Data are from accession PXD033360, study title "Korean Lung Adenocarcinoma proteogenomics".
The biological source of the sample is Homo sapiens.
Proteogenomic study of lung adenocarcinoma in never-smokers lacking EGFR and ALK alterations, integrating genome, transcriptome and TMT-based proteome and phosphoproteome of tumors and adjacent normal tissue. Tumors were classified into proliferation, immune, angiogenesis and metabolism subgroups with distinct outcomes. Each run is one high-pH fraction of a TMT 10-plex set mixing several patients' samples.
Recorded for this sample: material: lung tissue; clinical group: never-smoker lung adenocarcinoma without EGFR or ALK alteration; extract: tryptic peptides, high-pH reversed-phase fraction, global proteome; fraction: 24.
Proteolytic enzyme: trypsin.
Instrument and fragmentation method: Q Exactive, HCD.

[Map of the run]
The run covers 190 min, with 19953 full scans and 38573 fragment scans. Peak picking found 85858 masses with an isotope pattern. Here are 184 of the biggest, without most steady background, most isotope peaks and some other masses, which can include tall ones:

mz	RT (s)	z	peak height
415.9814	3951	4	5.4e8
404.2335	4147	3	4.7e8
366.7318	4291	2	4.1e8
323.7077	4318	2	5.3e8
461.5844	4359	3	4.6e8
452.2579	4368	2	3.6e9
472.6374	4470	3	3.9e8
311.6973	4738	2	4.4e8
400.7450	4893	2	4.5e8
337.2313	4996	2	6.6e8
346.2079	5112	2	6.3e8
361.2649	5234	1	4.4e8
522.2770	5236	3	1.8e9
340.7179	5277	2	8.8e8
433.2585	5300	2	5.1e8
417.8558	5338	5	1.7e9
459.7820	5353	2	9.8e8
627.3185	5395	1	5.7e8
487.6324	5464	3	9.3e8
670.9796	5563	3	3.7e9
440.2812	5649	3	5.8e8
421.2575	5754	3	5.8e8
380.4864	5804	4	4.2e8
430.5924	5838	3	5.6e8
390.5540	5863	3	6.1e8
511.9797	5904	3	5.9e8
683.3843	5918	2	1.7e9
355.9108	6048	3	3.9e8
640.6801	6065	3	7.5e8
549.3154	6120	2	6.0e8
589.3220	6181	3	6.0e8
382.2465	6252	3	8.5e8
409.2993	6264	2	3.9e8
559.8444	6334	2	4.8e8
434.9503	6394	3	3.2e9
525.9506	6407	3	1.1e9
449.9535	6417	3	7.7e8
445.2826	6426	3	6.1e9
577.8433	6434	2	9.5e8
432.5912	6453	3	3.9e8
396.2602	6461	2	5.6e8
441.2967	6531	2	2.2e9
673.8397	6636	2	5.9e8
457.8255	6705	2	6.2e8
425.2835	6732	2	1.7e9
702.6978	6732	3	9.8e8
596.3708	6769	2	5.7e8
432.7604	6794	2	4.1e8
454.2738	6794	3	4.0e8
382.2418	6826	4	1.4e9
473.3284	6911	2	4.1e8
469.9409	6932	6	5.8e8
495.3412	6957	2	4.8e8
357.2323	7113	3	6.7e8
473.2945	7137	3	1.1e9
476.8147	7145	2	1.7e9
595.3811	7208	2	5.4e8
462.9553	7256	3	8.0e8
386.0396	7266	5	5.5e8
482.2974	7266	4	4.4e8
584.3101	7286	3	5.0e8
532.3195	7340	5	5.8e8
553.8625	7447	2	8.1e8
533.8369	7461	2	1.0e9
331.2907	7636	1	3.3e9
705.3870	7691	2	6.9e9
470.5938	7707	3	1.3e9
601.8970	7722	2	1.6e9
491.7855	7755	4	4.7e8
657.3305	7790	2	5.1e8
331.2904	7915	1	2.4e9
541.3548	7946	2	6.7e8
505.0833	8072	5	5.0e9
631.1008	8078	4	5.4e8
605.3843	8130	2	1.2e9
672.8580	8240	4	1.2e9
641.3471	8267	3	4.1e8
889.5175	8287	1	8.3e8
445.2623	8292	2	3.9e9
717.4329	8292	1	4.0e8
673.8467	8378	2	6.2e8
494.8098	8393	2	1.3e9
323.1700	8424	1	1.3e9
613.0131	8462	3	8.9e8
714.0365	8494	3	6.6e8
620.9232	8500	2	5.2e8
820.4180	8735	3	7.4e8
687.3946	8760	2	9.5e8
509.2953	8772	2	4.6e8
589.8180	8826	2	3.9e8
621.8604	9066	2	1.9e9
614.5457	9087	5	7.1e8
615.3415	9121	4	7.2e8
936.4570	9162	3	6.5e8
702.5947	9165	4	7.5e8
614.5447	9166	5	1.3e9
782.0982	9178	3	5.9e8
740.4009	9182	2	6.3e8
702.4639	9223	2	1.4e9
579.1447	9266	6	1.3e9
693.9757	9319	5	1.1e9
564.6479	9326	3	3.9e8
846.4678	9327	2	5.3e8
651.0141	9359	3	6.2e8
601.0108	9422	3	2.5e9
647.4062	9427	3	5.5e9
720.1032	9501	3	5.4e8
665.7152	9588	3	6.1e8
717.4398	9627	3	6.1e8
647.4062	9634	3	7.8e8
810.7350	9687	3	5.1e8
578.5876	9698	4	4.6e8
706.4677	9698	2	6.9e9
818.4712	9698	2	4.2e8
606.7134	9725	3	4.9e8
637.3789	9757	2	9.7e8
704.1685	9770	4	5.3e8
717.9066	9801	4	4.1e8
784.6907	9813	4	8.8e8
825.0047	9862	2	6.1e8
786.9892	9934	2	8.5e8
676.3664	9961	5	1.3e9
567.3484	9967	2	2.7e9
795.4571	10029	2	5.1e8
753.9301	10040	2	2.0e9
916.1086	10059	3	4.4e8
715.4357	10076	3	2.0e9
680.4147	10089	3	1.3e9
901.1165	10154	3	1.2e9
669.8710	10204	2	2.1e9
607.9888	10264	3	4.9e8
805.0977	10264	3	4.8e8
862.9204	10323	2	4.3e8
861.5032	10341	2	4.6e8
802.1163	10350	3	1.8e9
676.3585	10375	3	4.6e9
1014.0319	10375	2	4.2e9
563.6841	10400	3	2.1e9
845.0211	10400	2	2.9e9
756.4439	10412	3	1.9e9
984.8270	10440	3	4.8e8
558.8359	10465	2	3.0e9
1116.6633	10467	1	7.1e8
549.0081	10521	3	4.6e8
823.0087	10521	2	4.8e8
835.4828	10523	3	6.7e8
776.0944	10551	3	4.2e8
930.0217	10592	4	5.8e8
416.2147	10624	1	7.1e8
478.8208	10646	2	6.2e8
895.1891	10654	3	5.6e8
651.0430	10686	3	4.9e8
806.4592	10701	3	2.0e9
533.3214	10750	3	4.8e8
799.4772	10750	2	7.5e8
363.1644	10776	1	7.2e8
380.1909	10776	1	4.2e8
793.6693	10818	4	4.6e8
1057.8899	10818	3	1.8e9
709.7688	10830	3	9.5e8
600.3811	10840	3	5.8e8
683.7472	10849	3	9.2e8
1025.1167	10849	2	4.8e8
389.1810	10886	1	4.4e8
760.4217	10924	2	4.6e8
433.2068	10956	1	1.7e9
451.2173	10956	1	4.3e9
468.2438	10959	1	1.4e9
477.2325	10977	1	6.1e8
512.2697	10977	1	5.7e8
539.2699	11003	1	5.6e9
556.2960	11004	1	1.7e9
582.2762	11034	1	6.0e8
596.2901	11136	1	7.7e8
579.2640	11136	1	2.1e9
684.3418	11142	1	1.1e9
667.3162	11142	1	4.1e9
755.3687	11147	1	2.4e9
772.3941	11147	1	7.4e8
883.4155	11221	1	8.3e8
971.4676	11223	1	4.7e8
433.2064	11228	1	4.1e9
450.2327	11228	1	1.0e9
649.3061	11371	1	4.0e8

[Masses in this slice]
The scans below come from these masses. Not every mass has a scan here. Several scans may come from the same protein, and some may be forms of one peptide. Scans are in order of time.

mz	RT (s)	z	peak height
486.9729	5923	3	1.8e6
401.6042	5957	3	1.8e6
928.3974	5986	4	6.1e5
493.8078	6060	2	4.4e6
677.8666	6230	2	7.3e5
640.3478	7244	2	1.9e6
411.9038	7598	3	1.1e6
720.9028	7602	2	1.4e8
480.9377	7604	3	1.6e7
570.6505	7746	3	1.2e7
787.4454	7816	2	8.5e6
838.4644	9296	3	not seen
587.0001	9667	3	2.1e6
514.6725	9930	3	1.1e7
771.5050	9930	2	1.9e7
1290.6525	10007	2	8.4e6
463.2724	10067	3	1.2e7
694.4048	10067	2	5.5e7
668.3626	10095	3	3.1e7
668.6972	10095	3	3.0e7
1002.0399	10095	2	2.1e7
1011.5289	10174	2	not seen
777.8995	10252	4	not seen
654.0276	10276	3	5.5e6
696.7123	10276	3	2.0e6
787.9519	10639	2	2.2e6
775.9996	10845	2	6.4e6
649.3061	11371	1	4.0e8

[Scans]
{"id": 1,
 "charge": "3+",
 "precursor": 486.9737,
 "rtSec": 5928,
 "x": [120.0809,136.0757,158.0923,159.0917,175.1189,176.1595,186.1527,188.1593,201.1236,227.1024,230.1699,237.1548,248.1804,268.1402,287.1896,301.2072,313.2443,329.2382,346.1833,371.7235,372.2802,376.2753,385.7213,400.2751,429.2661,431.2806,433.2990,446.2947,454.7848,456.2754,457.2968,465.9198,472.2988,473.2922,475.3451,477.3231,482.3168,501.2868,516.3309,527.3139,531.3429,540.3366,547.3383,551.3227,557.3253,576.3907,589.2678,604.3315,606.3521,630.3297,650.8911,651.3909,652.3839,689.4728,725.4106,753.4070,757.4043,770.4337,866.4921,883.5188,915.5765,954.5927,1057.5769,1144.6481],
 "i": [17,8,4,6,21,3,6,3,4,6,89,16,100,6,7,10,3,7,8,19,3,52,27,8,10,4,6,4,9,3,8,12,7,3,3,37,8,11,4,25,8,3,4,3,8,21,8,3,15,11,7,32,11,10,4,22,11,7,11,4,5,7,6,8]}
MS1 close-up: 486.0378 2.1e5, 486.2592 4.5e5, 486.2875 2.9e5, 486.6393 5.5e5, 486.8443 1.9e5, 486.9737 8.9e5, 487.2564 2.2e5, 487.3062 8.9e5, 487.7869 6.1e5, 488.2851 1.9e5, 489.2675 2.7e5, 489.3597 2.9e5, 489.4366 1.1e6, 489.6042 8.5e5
Interpretation: (+229.16)-SRAPELVTK(+229.16) (confidence 0.99)
Source protein: Unconventional myosin-XVIIIa (MYO18A, Q92614)
Ion assignments: y1 376.2753 | y2 477.3231 | y3 576.3907 | y4 689.4728 | y6 915.5765 | b2 2+ 237.1548 | b5 770.4337 | b5 2+ 385.7213 | b6 883.5188 | b2-NH3 456.2754 | b3-NH3 527.3139 | b5-NH3 753.4070 | b6-NH3 866.4921 | intact tag 230.1699

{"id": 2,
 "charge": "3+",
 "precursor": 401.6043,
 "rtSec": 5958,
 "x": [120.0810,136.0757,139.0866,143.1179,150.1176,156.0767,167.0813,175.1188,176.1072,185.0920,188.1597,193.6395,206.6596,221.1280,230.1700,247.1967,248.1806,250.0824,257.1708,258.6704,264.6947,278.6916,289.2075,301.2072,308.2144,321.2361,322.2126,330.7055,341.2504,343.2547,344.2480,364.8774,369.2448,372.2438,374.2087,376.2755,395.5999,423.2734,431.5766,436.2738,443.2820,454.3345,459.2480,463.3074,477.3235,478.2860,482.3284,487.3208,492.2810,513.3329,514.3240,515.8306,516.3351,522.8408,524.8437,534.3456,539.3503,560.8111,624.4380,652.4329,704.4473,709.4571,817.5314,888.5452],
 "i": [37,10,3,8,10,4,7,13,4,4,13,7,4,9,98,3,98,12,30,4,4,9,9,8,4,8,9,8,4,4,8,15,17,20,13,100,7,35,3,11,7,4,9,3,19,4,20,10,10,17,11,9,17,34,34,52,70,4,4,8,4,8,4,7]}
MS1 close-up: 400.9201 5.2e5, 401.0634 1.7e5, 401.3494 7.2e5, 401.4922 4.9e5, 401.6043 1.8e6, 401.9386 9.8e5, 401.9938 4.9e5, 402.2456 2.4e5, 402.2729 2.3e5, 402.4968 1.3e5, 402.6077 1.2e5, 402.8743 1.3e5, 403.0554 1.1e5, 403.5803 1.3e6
Interpretation: (+229.16)-RLGIGTK(+229.16) (confidence 0.99)
Source protein: N-alpha-acetyltransferase 50 (NAA50, Q9GZZ1)
Ion assignments: y1 376.2755 | y2 477.3235 | y3 534.3456 | y5 704.4473 | y6 817.5314 | b1 2+ 193.6395 | b3 2+ 278.6916 | y3-H2O 516.3351 | y3-H2O 2+ 258.6704 | b2-NH3 482.3284 | b3-NH3 539.3503 | b4-NH3 652.4329 | b5-NH3 709.4571 | prec-H2O 3+ 395.5999 | intact tag 230.1700

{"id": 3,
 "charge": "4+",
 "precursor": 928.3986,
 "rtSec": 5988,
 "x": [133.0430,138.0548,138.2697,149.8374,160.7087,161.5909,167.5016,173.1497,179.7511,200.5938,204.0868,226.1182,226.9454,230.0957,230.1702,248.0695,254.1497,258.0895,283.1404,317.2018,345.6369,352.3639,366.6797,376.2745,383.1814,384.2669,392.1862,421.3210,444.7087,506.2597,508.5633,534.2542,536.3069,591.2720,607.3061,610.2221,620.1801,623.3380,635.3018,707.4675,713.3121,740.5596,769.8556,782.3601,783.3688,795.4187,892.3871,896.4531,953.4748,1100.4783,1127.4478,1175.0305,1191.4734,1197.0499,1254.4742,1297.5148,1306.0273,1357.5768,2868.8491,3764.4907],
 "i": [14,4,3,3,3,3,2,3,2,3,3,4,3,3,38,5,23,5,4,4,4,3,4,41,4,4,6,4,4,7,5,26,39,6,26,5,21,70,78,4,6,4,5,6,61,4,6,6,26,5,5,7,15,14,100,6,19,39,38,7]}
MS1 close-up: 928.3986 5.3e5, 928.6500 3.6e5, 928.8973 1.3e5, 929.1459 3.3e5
Interpretation: (+229.16)-SGC(+57.02)TPC(+57.02)SC(+57.02)DPQGAVRDDC(+57.02)EQM(+15.99)TGLC(+57.02)SC(+57.02)K(+229.16) (confidence 0.90)
Source protein: Agrin (AGRN, O00468)
Ion assignments: y1 376.2745 | y2 536.3069 | y3 623.3380 | y4 783.3688 | y4 2+ 392.1862 | y5 896.4531 | y6 953.4748 | b1 317.2018 | b3 534.2542 | b4 635.3018 | b6 892.3871 | b9 1254.4742 | b19 2+ 1191.4734 | y4-H2O 2+ 383.1814 | y21-H2O 2+ 1357.5768 | a3 506.2597 | a4 607.3061 | internal PQ 226.1182 | internal PC(+57.02)-CO 230.0957 | internal C(+57.02)S 248.0695 | internal PC(+57.02) 258.0895 | internal PQG 283.1404 | internal PC(+57.02)SC(+57.02)D 620.1801 | imm(C(cam)) 133.0430 | intact tag 230.1702

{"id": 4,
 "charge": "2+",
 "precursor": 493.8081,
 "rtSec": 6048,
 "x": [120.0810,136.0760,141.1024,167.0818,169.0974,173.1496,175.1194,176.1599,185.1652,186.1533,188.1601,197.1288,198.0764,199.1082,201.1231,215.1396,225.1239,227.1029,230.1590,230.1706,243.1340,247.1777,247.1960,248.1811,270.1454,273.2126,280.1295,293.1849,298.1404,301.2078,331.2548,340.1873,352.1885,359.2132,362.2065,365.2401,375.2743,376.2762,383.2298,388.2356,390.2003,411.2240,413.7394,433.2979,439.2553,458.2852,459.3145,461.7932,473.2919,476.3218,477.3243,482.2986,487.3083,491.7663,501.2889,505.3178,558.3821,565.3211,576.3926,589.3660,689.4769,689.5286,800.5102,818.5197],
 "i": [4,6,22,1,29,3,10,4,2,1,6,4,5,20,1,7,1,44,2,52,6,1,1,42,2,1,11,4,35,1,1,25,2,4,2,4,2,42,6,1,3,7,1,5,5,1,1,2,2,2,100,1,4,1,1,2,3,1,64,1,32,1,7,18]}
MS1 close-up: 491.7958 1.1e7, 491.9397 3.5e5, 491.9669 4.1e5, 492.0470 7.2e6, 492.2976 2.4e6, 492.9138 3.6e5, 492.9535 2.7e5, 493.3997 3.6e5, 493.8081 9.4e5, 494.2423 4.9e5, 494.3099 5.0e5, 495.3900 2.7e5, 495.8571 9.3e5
Against scan 1, the neutral mass is about 472.30 Da lighter. Shared peaks include scan 1's y1, y2, y3 and y4. Moved by the same mass: scan 1's b5 to 298.1404 (b3 here), b6 to 411.2240 (b4 here).
Interpretation: APELVTK(+229.16) (confidence 0.99)
Source protein: Unconventional myosin-XVIIIa (MYO18A, Q92614)
Ion assignments: y1 376.2762 | y2 477.3243 | y3 576.3926 | y4 689.4769 | y5 818.5197 | y6 2+ 458.2852 | b2 169.0974 | b3 298.1404 | b4 411.2240 | y2-H2O 459.3145 | y3-H2O 558.3821 | y5-H2O 800.5102 | b3-H2O 280.1295 | a2 141.1024 | a3 270.1454 | a4 383.2298 | internal PE-CO 199.1082 | internal VT 201.1231 | internal EL-CO 215.1396 | internal EL-H2O 225.1239 | internal PE 227.1029 | internal EL 243.1340 | internal PEL 340.1873 | internal PELV 439.2553 | intact tag 230.1706

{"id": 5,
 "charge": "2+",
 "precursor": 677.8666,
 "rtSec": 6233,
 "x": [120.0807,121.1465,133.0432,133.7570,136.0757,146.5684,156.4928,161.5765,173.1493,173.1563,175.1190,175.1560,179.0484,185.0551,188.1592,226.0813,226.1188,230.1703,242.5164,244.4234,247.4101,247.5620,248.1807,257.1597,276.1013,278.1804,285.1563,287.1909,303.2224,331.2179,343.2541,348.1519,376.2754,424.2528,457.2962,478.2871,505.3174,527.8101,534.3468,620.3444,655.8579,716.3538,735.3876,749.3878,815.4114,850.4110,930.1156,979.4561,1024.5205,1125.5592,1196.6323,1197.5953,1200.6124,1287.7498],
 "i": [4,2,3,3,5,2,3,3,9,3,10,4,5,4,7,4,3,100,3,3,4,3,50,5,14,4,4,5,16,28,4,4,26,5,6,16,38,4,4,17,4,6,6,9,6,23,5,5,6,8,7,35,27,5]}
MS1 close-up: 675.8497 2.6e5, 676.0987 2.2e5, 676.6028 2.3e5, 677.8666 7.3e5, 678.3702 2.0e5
Interpretation: (+229.16)-TFQEDEK(+229.16) (confidence 0.99)
Source protein: Centrosomal protein of 192 kDa (CEP192, Q8TEP8)
Ion assignments: y1 376.2754 | y2 505.3174 | y3 620.3444 | y4 749.3878 | y6 1024.5205 | b1 331.2179 | b2 478.2871 | b4 735.3876 | b5 850.4110 | b6 979.4561 | a1 303.2224 | imm(F) 120.0807 | intact tag 230.1703

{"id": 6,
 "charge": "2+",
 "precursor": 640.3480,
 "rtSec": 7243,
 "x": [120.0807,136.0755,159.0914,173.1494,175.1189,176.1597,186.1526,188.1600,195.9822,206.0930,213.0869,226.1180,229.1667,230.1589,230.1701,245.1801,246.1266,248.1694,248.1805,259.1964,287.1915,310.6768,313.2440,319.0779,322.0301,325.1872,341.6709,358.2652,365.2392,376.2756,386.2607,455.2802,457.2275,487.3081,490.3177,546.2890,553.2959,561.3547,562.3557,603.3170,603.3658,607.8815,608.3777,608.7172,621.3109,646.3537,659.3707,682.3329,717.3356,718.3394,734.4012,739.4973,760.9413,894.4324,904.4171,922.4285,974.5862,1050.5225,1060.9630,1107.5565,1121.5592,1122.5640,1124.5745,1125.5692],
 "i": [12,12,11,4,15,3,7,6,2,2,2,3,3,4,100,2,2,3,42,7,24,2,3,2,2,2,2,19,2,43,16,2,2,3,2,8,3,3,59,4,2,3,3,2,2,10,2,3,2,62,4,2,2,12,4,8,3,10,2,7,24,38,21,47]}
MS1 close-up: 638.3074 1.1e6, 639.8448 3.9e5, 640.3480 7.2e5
Interpretation: (+229.16)-GVC(+57.02)GDWK(+229.16) (confidence 0.99)
Source protein: Sulfotransferase 2B1 (SULT2B1, O00204)
Ion assignments: y1 376.2756 | y2 562.3557 | y4 734.4012 | y5 894.4324 | b1 287.1915 | b2 386.2607 | b3 546.2890 | b4 603.3170 | b5 718.3394 | b6 904.4171 | y3-H2O 659.3707 | a1 259.1964 | a2 358.2652 | imm(W) 159.0914 | intact tag 230.1701

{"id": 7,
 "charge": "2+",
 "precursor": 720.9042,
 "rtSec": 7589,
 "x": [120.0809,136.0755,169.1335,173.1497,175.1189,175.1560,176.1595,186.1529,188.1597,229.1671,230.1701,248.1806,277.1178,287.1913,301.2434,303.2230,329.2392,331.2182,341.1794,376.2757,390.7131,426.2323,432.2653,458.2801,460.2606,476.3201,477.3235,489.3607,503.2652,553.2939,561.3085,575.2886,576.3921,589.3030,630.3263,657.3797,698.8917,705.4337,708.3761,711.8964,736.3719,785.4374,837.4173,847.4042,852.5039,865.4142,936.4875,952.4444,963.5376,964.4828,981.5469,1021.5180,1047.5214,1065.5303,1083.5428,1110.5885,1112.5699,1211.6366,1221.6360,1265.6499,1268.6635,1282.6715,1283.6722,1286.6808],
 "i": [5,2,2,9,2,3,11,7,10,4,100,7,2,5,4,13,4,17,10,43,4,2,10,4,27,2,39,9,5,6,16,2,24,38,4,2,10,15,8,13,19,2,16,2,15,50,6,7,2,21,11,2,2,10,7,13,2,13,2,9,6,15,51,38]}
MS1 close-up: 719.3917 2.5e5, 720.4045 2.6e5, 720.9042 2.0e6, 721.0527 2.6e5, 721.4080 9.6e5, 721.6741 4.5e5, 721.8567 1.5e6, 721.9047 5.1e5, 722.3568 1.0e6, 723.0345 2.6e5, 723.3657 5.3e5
Interpretation: (+229.16)-TEEFEVTK(+229.16) (confidence 0.99)
Source protein: Myeloid-derived growth factor (MYDGF, Q969H8)
Ion assignments: y1 376.2757 | y2 477.3235 | y3 576.3921 | y4 705.4337 | y5 852.5039 | y6 981.5469 | y7 1110.5885 | b1 331.2182 | b2 460.2606 | b3 589.3030 | b4 736.3719 | b5 865.4142 | b6 964.4828 | b7 1065.5303 | y6-H2O 963.5376 | b5-H2O 847.4042 | b7-H2O 1047.5214 | a1 303.2230 | a2 432.2653 | a3 561.3085 | a4 708.3761 | a5 837.4173 | a6 936.4875 | prec-H2O 2+ 711.8964 | internal EF 277.1178 | imm(F) 120.0809 | intact tag 230.1701

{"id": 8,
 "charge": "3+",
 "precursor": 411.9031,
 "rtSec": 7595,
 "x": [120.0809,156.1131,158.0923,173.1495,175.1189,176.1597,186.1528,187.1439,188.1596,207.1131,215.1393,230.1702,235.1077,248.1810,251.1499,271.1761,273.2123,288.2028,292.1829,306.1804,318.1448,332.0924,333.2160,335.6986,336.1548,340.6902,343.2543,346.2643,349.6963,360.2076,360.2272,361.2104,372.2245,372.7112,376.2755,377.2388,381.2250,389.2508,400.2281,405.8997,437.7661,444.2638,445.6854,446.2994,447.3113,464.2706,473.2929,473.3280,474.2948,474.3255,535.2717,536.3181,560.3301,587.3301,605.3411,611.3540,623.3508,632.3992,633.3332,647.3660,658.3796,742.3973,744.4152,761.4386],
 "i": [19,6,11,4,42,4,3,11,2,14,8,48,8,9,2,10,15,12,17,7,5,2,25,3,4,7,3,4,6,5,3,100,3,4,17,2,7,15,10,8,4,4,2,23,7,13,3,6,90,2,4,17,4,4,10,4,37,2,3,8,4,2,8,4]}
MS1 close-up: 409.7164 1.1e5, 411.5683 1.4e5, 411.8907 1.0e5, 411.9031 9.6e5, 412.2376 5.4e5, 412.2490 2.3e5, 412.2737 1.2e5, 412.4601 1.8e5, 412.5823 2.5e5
Interpretation: (+229.16)-MLHSFTLR (confidence 0.99)
Source protein: Pre-mRNA-processing factor 19 (PRPF19, Q9UMS4)
Ion assignments: y1 175.1189 | y2 288.2028 | y3 389.2508 | y4 536.3181 | y5 623.3508 | b1 361.2104 | b2 474.2948 | b3 611.3540 | b3 2+ 306.1804 | b4 2+ 349.6963 | y1-NH3 158.0923 | y2-NH3 271.1761 | y3-NH3 372.2245 | y5-H2O 605.3411 | y6-H2O 742.3973 | b4-H2O 2+ 340.6902 | a1 333.2160 | a2 446.2994 | prec-H2O 3+ 405.8997 | internal TL-CO 187.1439 | internal SF-CO 207.1131 | internal TL 215.1393 | internal SF 235.1077 | internal LH 251.1499 | internal SFT-H2O 318.1448 | internal SFT 336.1548 | imm(F) 120.0809 | intact tag 230.1702

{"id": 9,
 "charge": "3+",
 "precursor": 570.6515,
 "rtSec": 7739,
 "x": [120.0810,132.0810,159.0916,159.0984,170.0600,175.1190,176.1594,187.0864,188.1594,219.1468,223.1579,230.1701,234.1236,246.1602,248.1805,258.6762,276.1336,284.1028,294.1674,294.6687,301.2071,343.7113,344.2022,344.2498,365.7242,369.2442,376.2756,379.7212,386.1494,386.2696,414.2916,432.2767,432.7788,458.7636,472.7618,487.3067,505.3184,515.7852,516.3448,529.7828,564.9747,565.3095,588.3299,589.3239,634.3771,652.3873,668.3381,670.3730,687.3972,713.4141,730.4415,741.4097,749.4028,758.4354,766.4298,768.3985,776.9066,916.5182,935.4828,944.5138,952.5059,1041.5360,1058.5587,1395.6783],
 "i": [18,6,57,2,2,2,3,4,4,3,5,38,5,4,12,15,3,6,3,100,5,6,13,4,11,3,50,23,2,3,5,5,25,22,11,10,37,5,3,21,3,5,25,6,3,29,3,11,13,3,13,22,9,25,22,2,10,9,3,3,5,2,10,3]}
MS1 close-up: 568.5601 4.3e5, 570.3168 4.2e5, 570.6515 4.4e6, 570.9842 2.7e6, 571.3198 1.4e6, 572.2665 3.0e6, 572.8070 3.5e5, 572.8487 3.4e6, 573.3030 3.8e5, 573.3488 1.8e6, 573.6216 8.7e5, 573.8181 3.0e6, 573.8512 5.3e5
Interpretation: (+229.16)-RSDVAWNFEK(+229.16) (confidence 0.99)
Source protein: Glutathione peroxidase 2 (GPX2, P18283)
Ion assignments: y1 376.2756 | y2 505.3184 | y3 652.3873 | y4 766.4298 | y5 952.5059 | b1 386.2696 | b3 588.3299 | b3 2+ 294.6687 | b4 687.3972 | b4 2+ 344.2022 | b5 758.4354 | b5 2+ 379.7212 | b6 944.5138 | b6 2+ 472.7618 | b7 1058.5587 | b7 2+ 529.7828 | y2-H2O 487.3067 | y3-H2O 634.3771 | y4-NH3 749.4028 | y5-NH3 935.4828 | b4-NH3 670.3730 | b5-NH3 741.4097 | b7-NH3 1041.5360 | a5 730.4415 | a6 916.5182 | prec-NH3 3+ 564.9747 | imm(F) 120.0810 | imm(W) 159.0916 | intact tag 230.1701 | prec-NH3 3+ isotope 565.3095

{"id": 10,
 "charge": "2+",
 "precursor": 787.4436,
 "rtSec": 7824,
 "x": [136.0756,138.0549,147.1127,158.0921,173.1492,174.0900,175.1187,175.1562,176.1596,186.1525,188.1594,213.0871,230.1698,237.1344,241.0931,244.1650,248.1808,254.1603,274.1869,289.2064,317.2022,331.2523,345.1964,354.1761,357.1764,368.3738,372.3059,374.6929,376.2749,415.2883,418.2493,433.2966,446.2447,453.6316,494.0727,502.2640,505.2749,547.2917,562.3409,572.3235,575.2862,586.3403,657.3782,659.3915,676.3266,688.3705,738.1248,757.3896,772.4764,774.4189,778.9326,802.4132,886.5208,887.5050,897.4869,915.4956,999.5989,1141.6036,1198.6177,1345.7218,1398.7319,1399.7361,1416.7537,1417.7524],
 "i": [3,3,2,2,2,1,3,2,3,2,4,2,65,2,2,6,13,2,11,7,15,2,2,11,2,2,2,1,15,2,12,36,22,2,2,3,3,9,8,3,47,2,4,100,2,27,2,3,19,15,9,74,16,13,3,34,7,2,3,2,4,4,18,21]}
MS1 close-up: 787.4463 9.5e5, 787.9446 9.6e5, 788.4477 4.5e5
Interpretation: (+229.16)-SEELNLPEGK(+229.16) (confidence 0.99)
Source protein: Unconventional myosin-XVIIIa (MYO18A, Q92614)
Ion assignments: y1 376.2749 | y2 433.2966 | y3 562.3409 | y4 659.3915 | y5 772.4764 | y6 886.5208 | y7 999.5989 | b1 317.2022 | b2 446.2447 | b3 575.2862 | b4 688.3705 | b5 802.4132 | b6 915.4956 | b9 1198.6177 | y2-H2O 415.2883 | b6-H2O 897.4869 | a1 289.2064 | a2 418.2493 | a3 547.2917 | a5 774.4189 | a6 887.5050 | prec-NH3 2+ 778.9326 | internal ELN 357.1764 | intact tag 230.1698

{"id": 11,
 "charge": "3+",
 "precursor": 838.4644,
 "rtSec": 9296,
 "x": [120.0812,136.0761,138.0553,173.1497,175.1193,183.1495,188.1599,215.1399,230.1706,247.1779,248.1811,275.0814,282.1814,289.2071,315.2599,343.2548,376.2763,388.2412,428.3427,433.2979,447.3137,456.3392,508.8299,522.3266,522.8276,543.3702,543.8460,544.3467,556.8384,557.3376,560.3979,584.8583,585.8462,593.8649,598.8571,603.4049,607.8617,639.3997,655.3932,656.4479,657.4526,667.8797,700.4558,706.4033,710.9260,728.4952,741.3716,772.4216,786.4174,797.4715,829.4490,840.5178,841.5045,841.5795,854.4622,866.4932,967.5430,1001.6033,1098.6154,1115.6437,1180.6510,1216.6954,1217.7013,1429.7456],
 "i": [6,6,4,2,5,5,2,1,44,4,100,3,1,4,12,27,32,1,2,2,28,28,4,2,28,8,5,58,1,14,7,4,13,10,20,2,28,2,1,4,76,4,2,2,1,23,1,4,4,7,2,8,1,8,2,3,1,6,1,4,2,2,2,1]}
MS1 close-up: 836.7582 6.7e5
Interpretation: no reliable match

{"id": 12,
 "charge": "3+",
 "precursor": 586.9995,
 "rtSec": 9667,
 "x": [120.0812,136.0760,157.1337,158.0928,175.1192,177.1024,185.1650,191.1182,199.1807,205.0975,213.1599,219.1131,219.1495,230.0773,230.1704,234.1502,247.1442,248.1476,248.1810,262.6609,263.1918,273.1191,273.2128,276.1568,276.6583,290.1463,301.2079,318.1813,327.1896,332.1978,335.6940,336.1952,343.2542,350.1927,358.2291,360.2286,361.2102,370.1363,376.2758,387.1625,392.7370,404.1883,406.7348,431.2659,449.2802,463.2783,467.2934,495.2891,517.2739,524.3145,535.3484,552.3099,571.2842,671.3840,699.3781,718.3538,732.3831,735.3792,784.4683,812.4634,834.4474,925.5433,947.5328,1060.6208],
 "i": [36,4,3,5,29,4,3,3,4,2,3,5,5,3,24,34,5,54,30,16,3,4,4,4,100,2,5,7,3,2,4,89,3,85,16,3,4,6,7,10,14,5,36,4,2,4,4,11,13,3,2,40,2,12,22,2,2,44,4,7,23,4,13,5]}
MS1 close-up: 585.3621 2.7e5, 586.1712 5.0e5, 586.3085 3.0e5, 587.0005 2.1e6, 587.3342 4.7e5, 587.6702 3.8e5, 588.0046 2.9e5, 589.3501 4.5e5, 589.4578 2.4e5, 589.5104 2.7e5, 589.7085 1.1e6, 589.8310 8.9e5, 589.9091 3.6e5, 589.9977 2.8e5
Interpretation: (+229.16)-AGHGFLLVFAINDR (confidence 0.99)
Source protein: Ras-related protein R-Ras (RRAS, P10301)
Ion assignments: y1 175.1192 | y2 290.1463 | y3 404.1883 | y4 517.2739 | y6 735.3792 | y7 834.4474 | y8 947.5328 | y9 1060.6208 | b1 301.2079 | b2 358.2291 | b3 495.2891 | b3 2+ 248.1476 | b4 552.3099 | b4 2+ 276.6583 | b5 699.3781 | b5 2+ 350.1927 | b6 812.4634 | b6 2+ 406.7348 | b7 925.5433 | b7 2+ 463.2783 | y1-NH3 158.0928 | y2-NH3 273.1191 | y3-NH3 387.1625 | y5-NH3 571.2842 | y6-NH3 718.3538 | a1 273.2128 | a3 467.2934 | a4 524.3145 | a5 671.3840 | a6 784.4683 | internal GF-CO 177.1024 | internal LV-CO 185.1650 | internal FA-CO 191.1182 | internal GF 205.0975 | internal LV 213.1599 | internal FA 219.1131 | internal VF-CO 219.1495 | internal ND 230.0773 | internal VF 247.1442 | internal GFL 318.1813 | internal FAI 332.1978 | internal LVF 360.2286 | internal GFLL 431.2659 | imm(F) 120.0812 | intact tag 230.1704

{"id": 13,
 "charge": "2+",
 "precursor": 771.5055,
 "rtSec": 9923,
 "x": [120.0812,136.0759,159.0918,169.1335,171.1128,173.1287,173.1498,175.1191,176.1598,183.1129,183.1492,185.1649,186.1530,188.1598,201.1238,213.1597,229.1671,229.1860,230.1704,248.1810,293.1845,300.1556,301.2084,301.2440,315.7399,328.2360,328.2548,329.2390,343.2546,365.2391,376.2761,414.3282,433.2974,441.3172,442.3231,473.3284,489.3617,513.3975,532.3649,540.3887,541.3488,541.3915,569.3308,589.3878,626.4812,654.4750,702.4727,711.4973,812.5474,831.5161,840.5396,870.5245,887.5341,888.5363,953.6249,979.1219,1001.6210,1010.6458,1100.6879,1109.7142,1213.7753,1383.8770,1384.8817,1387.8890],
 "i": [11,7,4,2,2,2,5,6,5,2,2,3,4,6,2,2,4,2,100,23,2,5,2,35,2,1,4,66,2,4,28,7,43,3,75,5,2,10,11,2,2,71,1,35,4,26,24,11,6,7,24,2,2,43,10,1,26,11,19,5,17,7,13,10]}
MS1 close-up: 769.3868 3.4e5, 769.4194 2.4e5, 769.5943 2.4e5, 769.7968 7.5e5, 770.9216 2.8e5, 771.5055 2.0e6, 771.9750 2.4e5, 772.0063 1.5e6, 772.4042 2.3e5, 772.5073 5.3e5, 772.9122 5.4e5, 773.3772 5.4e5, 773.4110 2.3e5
Interpretation: (+229.16)-VLVIGELGVGK(+229.16) (confidence 0.99)
Source protein: Ras-related protein Rab-32 (RAB32, Q13637)
Ion assignments: y1 376.2761 | y2 433.2974 | y3 532.3649 | y4 589.3878 | y5 702.4727 | y6 831.5161 | y7 888.5363 | y8 1001.6210 | y9 1100.6879 | y10 1213.7753 | b1 329.2390 | b2 442.3231 | b3 541.3915 | b4 654.4750 | b5 711.4973 | b6 840.5396 | b7 953.6249 | b8 1010.6458 | b9 1109.7142 | y7-H2O 870.5245 | a1 301.2440 | a2 414.3282 | a3 513.3975 | a4 626.4812 | a6 812.5474 | internal IG 171.1128 | internal LV-CO 185.1649 | internal LV 213.1597 | internal IGE 300.1556 | intact tag 230.1704

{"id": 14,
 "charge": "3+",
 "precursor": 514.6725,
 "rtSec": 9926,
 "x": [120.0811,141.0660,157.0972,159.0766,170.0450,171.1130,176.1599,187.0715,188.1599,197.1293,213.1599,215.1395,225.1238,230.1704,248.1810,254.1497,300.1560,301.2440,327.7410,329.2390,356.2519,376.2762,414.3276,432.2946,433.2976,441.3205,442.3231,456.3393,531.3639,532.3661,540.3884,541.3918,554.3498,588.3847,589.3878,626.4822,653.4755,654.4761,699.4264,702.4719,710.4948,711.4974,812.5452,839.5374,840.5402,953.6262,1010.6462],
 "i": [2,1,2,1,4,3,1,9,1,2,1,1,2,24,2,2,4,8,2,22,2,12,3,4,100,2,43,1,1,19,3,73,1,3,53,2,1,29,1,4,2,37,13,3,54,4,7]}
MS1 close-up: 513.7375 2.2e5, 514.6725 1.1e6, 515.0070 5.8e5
Same neutral mass as scan 13, in a different charge state and at about the same time. Recurring here: scan 13's b6, b7, b8, y1, y2, y3, y4 and y5.
Interpretation: (+229.16)-VLVIGELGVGK(+229.16) (confidence 0.99)
Source protein: Ras-related protein Rab-32 (RAB32, Q13637)
Ion assignments: y1 376.2762 | y2 433.2976 | y3 532.3661 | y4 589.3878 | y5 702.4719 | b1 329.2390 | b2 442.3231 | b3 541.3918 | b4 654.4761 | b5 711.4974 | b6 840.5402 | b7 953.6262 | b8 1010.6462 | a1 301.2440 | a2 414.3276 | a4 626.4822 | a6 812.5452 | internal GV 157.0972 | internal GE-CO 159.0766 | internal IG 171.1130 | internal GE 187.0715 | internal LV 213.1599 | internal IGE 300.1560 | intact tag 230.1704

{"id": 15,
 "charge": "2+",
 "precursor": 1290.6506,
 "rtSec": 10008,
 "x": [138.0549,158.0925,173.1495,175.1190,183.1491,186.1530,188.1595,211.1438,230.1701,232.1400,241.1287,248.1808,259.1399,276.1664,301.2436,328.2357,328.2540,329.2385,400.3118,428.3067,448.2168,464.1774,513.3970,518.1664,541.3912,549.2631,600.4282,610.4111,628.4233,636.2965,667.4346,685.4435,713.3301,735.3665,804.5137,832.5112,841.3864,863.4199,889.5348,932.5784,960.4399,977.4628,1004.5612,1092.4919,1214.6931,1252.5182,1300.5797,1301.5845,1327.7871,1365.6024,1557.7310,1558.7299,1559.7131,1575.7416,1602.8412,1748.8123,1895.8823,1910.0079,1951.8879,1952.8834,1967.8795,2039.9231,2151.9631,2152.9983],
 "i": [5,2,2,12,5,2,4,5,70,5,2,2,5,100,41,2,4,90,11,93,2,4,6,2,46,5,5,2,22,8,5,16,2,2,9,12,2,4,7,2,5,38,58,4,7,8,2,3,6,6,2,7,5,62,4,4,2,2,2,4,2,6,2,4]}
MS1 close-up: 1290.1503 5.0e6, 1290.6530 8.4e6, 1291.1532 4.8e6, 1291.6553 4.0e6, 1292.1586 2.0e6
Interpretation: (+229.16)-VVISGFGDPLIC(+57.02)DNQVSTGDTR as its M+1 isotope (confidence 0.99)
Source protein: Agrin (AGRN, O00468)
Ion assignments: y1 175.1190 | y2 276.1664 | y4 448.2168 | y5 549.2631 | y6 636.2965 | y7 735.3665 | y8 863.4199 | y9 977.4628 | y10 1092.4919 | y11 1252.5182 | y12 1365.6024 | y14 1575.7416 | y18 1951.8879 | b1 329.2385 | b2 428.3067 | b3 541.3912 | b4 628.4233 | b5 685.4435 | b6 832.5112 | b7 889.5348 | b8 1004.5612 | b10 1214.6931 | b11 1327.7871 | b13 1602.8412 | y1-NH3 158.0925 | y2-NH3 259.1399 | y9-NH3 960.4399 | y14-H2O 1557.7310 | y14-NH3 1558.7299 | b4-H2O 610.4111 | b5-H2O 667.4346 | a1 301.2436 | a2 400.3118 | a3 513.3970 | a4 600.4282 | a6 804.5137 | internal PL-CO 183.1491 | internal PL 211.1438 | internal C(+57.02)DNQ 518.1664 | internal PLIC(+57.02)DN 713.3301 | intact tag 230.1701 | y18 isotope 1952.8834

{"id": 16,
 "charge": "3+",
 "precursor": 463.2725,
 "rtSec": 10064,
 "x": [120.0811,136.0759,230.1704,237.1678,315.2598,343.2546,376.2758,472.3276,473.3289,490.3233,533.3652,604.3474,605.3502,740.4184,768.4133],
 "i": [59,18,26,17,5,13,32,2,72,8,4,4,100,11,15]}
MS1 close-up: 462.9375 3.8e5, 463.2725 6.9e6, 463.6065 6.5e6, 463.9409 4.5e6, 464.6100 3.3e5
Interpretation: (+229.16)-LFDYFPK(+229.16) (confidence 0.99)
Source protein: Cytochrome c1, heme protein, mitochondrial (CYC1, P08574)
Ion assignments: y1 376.2758 | y2 473.3289 | y2 2+ 237.1678 | b1 343.2546 | b2 490.3233 | b3 605.3502 | b4 768.4133 | a1 315.2598 | a4 740.4184 | imm(F) 120.0811 | imm(Y) 136.0759 | intact tag 230.1704

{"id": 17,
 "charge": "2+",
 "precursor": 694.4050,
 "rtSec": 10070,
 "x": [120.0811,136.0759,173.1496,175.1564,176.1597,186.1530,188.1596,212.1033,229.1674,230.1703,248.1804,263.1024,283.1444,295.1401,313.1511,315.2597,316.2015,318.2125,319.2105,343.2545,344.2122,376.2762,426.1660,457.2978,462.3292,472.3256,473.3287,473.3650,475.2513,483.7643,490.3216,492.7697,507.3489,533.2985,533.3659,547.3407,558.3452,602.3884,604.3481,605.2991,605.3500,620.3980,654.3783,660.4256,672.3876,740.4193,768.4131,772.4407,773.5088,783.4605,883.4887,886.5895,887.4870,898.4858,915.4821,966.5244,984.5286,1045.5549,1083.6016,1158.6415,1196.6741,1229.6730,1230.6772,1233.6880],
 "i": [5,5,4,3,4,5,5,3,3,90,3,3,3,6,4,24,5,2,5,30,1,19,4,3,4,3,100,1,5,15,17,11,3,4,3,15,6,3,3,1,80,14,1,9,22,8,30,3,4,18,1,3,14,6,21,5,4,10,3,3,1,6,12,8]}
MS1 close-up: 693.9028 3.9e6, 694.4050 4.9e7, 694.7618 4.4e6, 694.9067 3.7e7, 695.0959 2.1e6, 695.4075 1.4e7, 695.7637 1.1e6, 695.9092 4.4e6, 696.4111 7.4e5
The same neutral mass as scan 16, at another charge and at about the same time. The peaks in common include that scan's b1, b2, b3, b4, y1 and y2.
Interpretation: (+229.16)-LFDYFPK(+229.16) (confidence 0.99)
Source protein: Cytochrome c1, heme protein, mitochondrial (CYC1, P08574)
Ion assignments: y1 376.2762 | y2 473.3287 | y3 620.3980 | y4 783.4605 | y5 898.4858 | y6 1045.5549 | b1 343.2545 | b2 490.3216 | b3 605.3500 | b4 768.4131 | b5 915.4821 | y3-H2O 602.3884 | a1 315.2597 | a2 462.3292 | a4 740.4193 | a5 887.4870 | internal FD 263.1024 | internal FDY 426.1660 | imm(F) 120.0811 | imm(Y) 136.0759 | intact tag 230.1703

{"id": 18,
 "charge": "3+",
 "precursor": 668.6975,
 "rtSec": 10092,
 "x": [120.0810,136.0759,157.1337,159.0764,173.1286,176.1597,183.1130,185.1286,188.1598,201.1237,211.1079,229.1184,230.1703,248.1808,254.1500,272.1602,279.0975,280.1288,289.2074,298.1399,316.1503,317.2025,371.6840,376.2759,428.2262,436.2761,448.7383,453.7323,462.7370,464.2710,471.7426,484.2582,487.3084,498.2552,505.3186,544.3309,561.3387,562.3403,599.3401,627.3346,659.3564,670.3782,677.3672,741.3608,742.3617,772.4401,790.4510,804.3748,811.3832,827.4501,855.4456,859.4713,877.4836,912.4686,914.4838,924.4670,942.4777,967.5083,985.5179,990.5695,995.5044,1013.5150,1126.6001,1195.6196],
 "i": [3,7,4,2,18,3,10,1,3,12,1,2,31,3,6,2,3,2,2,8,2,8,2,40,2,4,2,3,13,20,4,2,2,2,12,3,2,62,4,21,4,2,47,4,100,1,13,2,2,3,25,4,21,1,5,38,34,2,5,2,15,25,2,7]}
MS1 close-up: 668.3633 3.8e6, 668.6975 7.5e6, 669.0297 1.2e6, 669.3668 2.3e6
Interpretation: (+229.16)-SFYDLSAISLDGEK(+229.16) as its M+1 isotope (confidence 0.99)
Source protein: Glutathione peroxidase 2 (GPX2, P18283)
Ion assignments: y1 376.2759 | y2 505.3186 | y3 562.3403 | y4 677.3672 | y5 790.4510 | y6 877.4836 | y7 990.5695 | b1 317.2025 | b2 464.2710 | b3 627.3346 | b4 742.3617 | b5 855.4456 | b6 942.4777 | b7 1013.5150 | b8 1126.6001 | y2-H2O 487.3084 | y3-H2O 544.3309 | y4-H2O 659.3564 | y5-H2O 772.4401 | y6-H2O 859.4713 | b6-H2O 924.4670 | b7-H2O 995.5044 | b9-H2O 1195.6196 | a1 289.2074 | a2 436.2761 | a3 599.3401 | a5 827.4501 | a6 914.4838 | a7 985.5179 | internal AI-CO 157.1337 | internal SA 159.0764 | internal LS-CO 173.1286 | internal LS-H2O 183.1130 | internal AI 185.1286 | internal LS 201.1237 | internal DL 229.1184 | internal LSA-H2O 254.1500 | internal LSA 272.1602 | internal YD 279.0975 | internal DLS-H2O 298.1399 | internal DLS 316.1503 | imm(F) 120.0810 | imm(Y) 136.0759 | intact tag 230.1703

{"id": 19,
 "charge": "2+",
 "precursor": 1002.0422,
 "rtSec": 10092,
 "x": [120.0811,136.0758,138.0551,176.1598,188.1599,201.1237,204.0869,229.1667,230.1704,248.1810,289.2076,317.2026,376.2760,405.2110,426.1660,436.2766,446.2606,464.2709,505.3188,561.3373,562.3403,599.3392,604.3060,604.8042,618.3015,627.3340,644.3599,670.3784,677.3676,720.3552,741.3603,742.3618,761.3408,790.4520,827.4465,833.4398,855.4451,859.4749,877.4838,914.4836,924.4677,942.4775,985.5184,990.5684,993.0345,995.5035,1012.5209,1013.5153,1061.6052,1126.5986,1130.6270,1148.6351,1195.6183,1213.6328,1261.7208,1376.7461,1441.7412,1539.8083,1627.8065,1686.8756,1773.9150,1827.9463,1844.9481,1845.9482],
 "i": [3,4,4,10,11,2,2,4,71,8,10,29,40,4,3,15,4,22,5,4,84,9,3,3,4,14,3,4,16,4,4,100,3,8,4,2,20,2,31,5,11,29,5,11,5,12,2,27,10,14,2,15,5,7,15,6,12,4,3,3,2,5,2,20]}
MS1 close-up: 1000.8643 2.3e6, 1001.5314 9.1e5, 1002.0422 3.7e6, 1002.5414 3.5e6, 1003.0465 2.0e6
Interpretation: (+229.16)-SFYDLSAISLDGEK(+229.16) (confidence 0.99)
Source protein: Glutathione peroxidase 2 (GPX2, P18283)
Ion assignments: y1 376.2760 | y2 505.3188 | y3 562.3403 | y4 677.3676 | y5 790.4520 | y6 877.4838 | y7 990.5684 | y8 1061.6052 | y9 1148.6351 | y10 1261.7208 | y11 1376.7461 | y12 1539.8083 | y13 1686.8756 | b1 317.2026 | b2 464.2709 | b3 627.3340 | b4 742.3618 | b5 855.4451 | b6 942.4775 | b7 1013.5153 | b8 1126.5986 | b9 1213.6328 | b11 1441.7412 | b13 1627.8065 | y6-H2O 859.4749 | y9-H2O 1130.6270 | b2-H2O 446.2606 | b6-H2O 924.4677 | b7-H2O 995.5035 | b9-H2O 1195.6183 | a1 289.2076 | a2 436.2766 | a3 599.3392 | a5 827.4465 | a6 914.4836 | a7 985.5184 | prec-H2O 2+ 993.0345 | internal LS 201.1237 | internal FYD 426.1660 | imm(F) 120.0811 | imm(Y) 136.0758 | intact tag 230.1704

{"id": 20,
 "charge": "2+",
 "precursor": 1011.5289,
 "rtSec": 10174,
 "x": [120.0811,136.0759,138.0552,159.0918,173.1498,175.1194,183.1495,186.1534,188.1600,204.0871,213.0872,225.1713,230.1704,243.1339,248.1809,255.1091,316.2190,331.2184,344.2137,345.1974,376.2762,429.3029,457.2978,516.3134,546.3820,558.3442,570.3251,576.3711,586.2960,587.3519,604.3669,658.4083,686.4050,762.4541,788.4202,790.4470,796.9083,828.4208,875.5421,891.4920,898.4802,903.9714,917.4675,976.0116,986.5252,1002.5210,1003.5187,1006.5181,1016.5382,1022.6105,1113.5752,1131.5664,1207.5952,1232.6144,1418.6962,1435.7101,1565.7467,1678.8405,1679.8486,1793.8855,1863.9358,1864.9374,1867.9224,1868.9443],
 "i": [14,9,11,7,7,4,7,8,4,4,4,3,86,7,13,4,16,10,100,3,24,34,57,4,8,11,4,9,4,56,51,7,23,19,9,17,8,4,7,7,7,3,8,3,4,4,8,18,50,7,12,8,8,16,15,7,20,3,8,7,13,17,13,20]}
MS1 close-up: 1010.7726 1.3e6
Interpretation: (+229.16)-NIFWTDSNLDRIEVA (confidence 0.99)
Source protein: Nidogen-1 (NID1, P14543)
Ion assignments: y5 587.3519 | y9 1016.5382 | y10 1131.5664 | y11 1232.6144 | y12 1418.6962 | y14 1678.8405 | b1 344.2137 | b2 457.2978 | b3 604.3669 | b4 790.4470 | b5 891.4920 | b6 1006.5181 | b8 1207.5952 | b10 1435.7101 | b13 2+ 917.4675 | y5-NH3 570.3251 | a1 316.2190 | a2 429.3029 | a3 576.3711 | a4 762.4541 | prec-H2O 2+ 1002.5210 | internal IE 243.1339 | imm(F) 120.0811 | imm(W) 159.0918 | intact tag 230.1704

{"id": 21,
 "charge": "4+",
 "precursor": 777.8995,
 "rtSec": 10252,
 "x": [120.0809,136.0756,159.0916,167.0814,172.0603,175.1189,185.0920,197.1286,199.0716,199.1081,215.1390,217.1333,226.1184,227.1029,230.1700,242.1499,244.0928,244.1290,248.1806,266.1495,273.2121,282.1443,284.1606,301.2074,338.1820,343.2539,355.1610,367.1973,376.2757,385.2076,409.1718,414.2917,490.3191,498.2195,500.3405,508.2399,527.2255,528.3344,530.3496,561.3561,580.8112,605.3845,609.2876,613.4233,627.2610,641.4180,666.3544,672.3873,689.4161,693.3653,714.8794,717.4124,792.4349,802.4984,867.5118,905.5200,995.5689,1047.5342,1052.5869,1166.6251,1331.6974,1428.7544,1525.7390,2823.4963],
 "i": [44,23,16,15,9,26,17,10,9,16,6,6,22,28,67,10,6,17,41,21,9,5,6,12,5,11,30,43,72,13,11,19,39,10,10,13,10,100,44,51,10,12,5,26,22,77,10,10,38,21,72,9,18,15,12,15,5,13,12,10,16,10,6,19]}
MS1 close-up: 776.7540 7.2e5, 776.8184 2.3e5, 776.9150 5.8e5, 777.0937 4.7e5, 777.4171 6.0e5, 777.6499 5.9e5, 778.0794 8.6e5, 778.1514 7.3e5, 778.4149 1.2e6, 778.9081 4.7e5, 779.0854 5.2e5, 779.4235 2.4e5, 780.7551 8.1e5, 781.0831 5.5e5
Interpretation: (+229.16)-ALNIPEQLPQWDM(+15.99)C(+57.02)NFLVNLQYR as its M+1 isotope (confidence 0.80) or (+229.16)-ALNIPEQLP(+15.99)QWDMC(+57.02)NFLVNLQYR as its M+1 isotope (confidence 0.15) or (+229.16)-ALNIPEQLPQW(+15.99)DMC(+57.02)NFLVNLQYR as its M+1 isotope (confidence 0.05)
Source protein: Lysosomal protective protein (CTSA, P10619)
Ion assignments for the first candidate: y1 175.1189 | y2 338.1820 | y5 693.3653 | y6 792.4349 | y7 905.5200 | y8 1052.5869 | y9 1166.6251 | b1 301.2074 | b2 414.2917 | b3 528.3344 | b4 641.4180 | b6 867.5118 | b7 995.5689 | a1 273.2121 | a3 500.3405 | a4 613.4233 | internal PEQ 355.1610 | internal PQWD 527.2255 | imm(F) 120.0809 | imm(Y) 136.0756 | imm(W) 159.0916 | intact tag 230.1700

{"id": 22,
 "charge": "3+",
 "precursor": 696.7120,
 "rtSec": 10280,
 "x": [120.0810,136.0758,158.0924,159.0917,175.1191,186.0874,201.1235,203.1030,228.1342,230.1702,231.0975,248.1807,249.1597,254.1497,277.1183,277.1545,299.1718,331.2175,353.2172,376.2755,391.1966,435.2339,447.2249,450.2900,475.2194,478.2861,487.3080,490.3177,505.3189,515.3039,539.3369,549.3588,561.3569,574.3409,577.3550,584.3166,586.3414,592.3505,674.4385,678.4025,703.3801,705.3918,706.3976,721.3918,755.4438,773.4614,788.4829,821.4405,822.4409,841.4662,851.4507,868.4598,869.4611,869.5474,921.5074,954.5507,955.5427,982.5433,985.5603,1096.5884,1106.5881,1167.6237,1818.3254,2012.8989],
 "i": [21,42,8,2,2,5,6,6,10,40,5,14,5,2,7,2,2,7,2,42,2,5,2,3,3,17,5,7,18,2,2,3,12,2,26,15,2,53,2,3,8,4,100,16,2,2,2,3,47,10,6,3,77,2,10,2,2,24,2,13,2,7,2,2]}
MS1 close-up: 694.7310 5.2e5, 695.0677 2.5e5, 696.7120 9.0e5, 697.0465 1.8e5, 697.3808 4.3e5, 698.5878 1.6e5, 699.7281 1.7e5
Interpretation: (+229.16)-TFVEYLNAVTESEK(+229.16) (confidence 0.99)
Source protein: a variant or close relative of Agrin (AGRN, O00468)
Ion assignments: y1 376.2755 | y2 505.3189 | y3 592.3505 | y4 721.3918 | y5 822.4409 | y6 921.5074 | y8 1106.5881 | b1 331.2175 | b2 478.2861 | b3 577.3550 | b4 706.3976 | b5 869.4611 | b6 982.5433 | b7 1096.5884 | b8 1167.6237 | y2-H2O 487.3080 | y3-H2O 574.3409 | y4-H2O 703.3801 | b5-H2O 851.4507 | a2 450.2900 | a3 549.3588 | a4 678.4025 | a5 841.4662 | a6 954.5507 | internal NA-CO 158.0924 | internal NA 186.0874 | internal VT 201.1235 | internal TE-CO 203.1030 | internal LN 228.1342 | internal TE 231.0975 | internal YL-CO 249.1597 | internal YL 277.1545 | internal LNA 299.1718 | internal YLN 391.1966 | imm(F) 120.0810 | imm(Y) 136.0758 | intact tag 230.1702

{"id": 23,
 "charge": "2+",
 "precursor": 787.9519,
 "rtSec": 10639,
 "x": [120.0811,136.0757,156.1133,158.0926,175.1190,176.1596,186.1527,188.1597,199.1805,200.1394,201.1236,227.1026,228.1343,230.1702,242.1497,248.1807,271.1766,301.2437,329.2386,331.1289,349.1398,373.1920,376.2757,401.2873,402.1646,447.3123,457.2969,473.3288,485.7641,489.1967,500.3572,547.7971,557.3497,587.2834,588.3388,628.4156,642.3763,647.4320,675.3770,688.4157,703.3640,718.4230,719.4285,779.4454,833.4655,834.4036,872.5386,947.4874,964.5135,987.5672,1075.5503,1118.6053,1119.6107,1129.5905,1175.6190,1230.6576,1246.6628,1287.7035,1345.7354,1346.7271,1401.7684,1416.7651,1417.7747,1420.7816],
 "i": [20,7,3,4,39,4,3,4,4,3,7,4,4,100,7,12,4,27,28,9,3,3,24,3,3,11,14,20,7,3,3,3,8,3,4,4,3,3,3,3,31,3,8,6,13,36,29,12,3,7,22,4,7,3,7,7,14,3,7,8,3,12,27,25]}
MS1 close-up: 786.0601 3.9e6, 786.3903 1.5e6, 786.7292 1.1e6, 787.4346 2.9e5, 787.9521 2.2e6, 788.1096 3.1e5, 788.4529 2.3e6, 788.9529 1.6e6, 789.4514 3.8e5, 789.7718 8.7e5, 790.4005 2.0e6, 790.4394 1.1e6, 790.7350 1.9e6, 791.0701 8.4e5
Interpretation: (+229.16)-VQMDMLQVLLR (confidence 0.99)
Source protein: DNA polymerase delta catalytic subunit (POLD1, P28340)
Ion assignments: y1 175.1190 | y3 401.2873 | y4 500.3572 | y5 628.4156 | y7 872.5386 | y8 987.5672 | y9 1118.6053 | y10 1246.6628 | b1 329.2386 | b2 457.2969 | b3 588.3388 | b4 703.3640 | b5 834.4036 | b6 947.4874 | b7 1075.5503 | b9 1287.7035 | y1-NH3 158.0926 | y2-NH3 271.1766 | a1 301.2437 | prec-NH3 2+ 779.4454 | internal QV-CO 200.1394 | internal QV 228.1343 | internal LQ 242.1497 | internal MLQ 373.1920 | intact tag 230.1702

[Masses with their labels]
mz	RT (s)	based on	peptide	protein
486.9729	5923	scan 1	(+229.16)-SRAPELVTK(+229.16)	MYO18A
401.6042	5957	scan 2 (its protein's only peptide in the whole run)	(+229.16)-RLGIGTK(+229.16)	NAA50 (rests on one peptide)
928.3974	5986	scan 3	(+229.16)-SGC(+57.02)TPC(+57.02)SC(+57.02)DPQGAVRDDC(+57.02)EQM(+15.99)TGLC(+57.02)SC(+57.02)K(+229.16)	AGRN
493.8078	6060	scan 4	APELVTK(+229.16)	MYO18A
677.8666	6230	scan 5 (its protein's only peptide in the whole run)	(+229.16)-TFQEDEK(+229.16)	CEP192 (rests on one peptide)
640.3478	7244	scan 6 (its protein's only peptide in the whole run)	(+229.16)-GVC(+57.02)GDWK(+229.16)	SULT2B1 (rests on one peptide)
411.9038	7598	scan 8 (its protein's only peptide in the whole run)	(+229.16)-MLHSFTLR	PRPF19 (rests on one peptide)
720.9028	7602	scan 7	(+229.16)-TEEFEVTK(+229.16)	MYDGF
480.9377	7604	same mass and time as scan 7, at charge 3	(+229.16)-TEEFEVTK(+229.16)	MYDGF
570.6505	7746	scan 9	(+229.16)-RSDVAWNFEK(+229.16)	GPX2
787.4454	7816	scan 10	(+229.16)-SEELNLPEGK(+229.16)	MYO18A
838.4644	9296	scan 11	unlabelled	-
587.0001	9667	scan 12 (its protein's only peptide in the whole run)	(+229.16)-AGHGFLLVFAINDR	RRAS (rests on one peptide)
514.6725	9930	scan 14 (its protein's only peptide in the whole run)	(+229.16)-VLVIGELGVGK(+229.16)	RAB32 (rests on one peptide)
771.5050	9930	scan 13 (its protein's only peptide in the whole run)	(+229.16)-VLVIGELGVGK(+229.16)	RAB32 (rests on one peptide)
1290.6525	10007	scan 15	(+229.16)-VVISGFGDPLIC(+57.02)DNQVSTGDTR as its M+1 isotope	AGRN
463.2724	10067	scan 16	(+229.16)-LFDYFPK(+229.16)	CYC1
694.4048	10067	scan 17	(+229.16)-LFDYFPK(+229.16)	CYC1
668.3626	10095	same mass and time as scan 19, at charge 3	(+229.16)-SFYDLSAISLDGEK(+229.16)	GPX2
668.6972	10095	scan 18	(+229.16)-SFYDLSAISLDGEK(+229.16) as its M+1 isotope	GPX2
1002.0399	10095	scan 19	(+229.16)-SFYDLSAISLDGEK(+229.16)	GPX2
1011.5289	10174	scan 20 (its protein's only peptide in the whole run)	(+229.16)-NIFWTDSNLDRIEVA	NID1 (rests on one peptide)
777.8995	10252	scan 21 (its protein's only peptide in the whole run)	(+229.16)-ALNIPEQLPQWDM(+15.99)C(+57.02)NFLVNLQYR as its M+1 isotope (site uncertain)	CTSA (rests on one peptide)
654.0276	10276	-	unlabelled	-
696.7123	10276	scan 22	(+229.16)-TFVEYLNAVTESEK(+229.16)	a variant or close relative of AGRN
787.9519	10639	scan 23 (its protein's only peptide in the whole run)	(+229.16)-VQMDMLQVLLR	POLD1 (rests on one peptide)
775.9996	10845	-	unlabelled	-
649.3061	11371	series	probably an ethoxylated polymer, one of a series with steps of C2H4O	-

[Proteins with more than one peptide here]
- Scans 1, 4 and 10: 3 peptides of Unconventional myosin-XVIIIa (MYO18A, Q92614). These scans cover residues 191-199 and 368-377 of its 2054 residues.
- Scans 3, 15 and 22: 3 peptides of Agrin (AGRN, O00468) or of its close relatives.
- Scans 9, 18 and 19: 2 peptides of Glutathione peroxidase 2 (GPX2, P18283). These scans cover residues 7-20 and 147-156 of its 190 residues.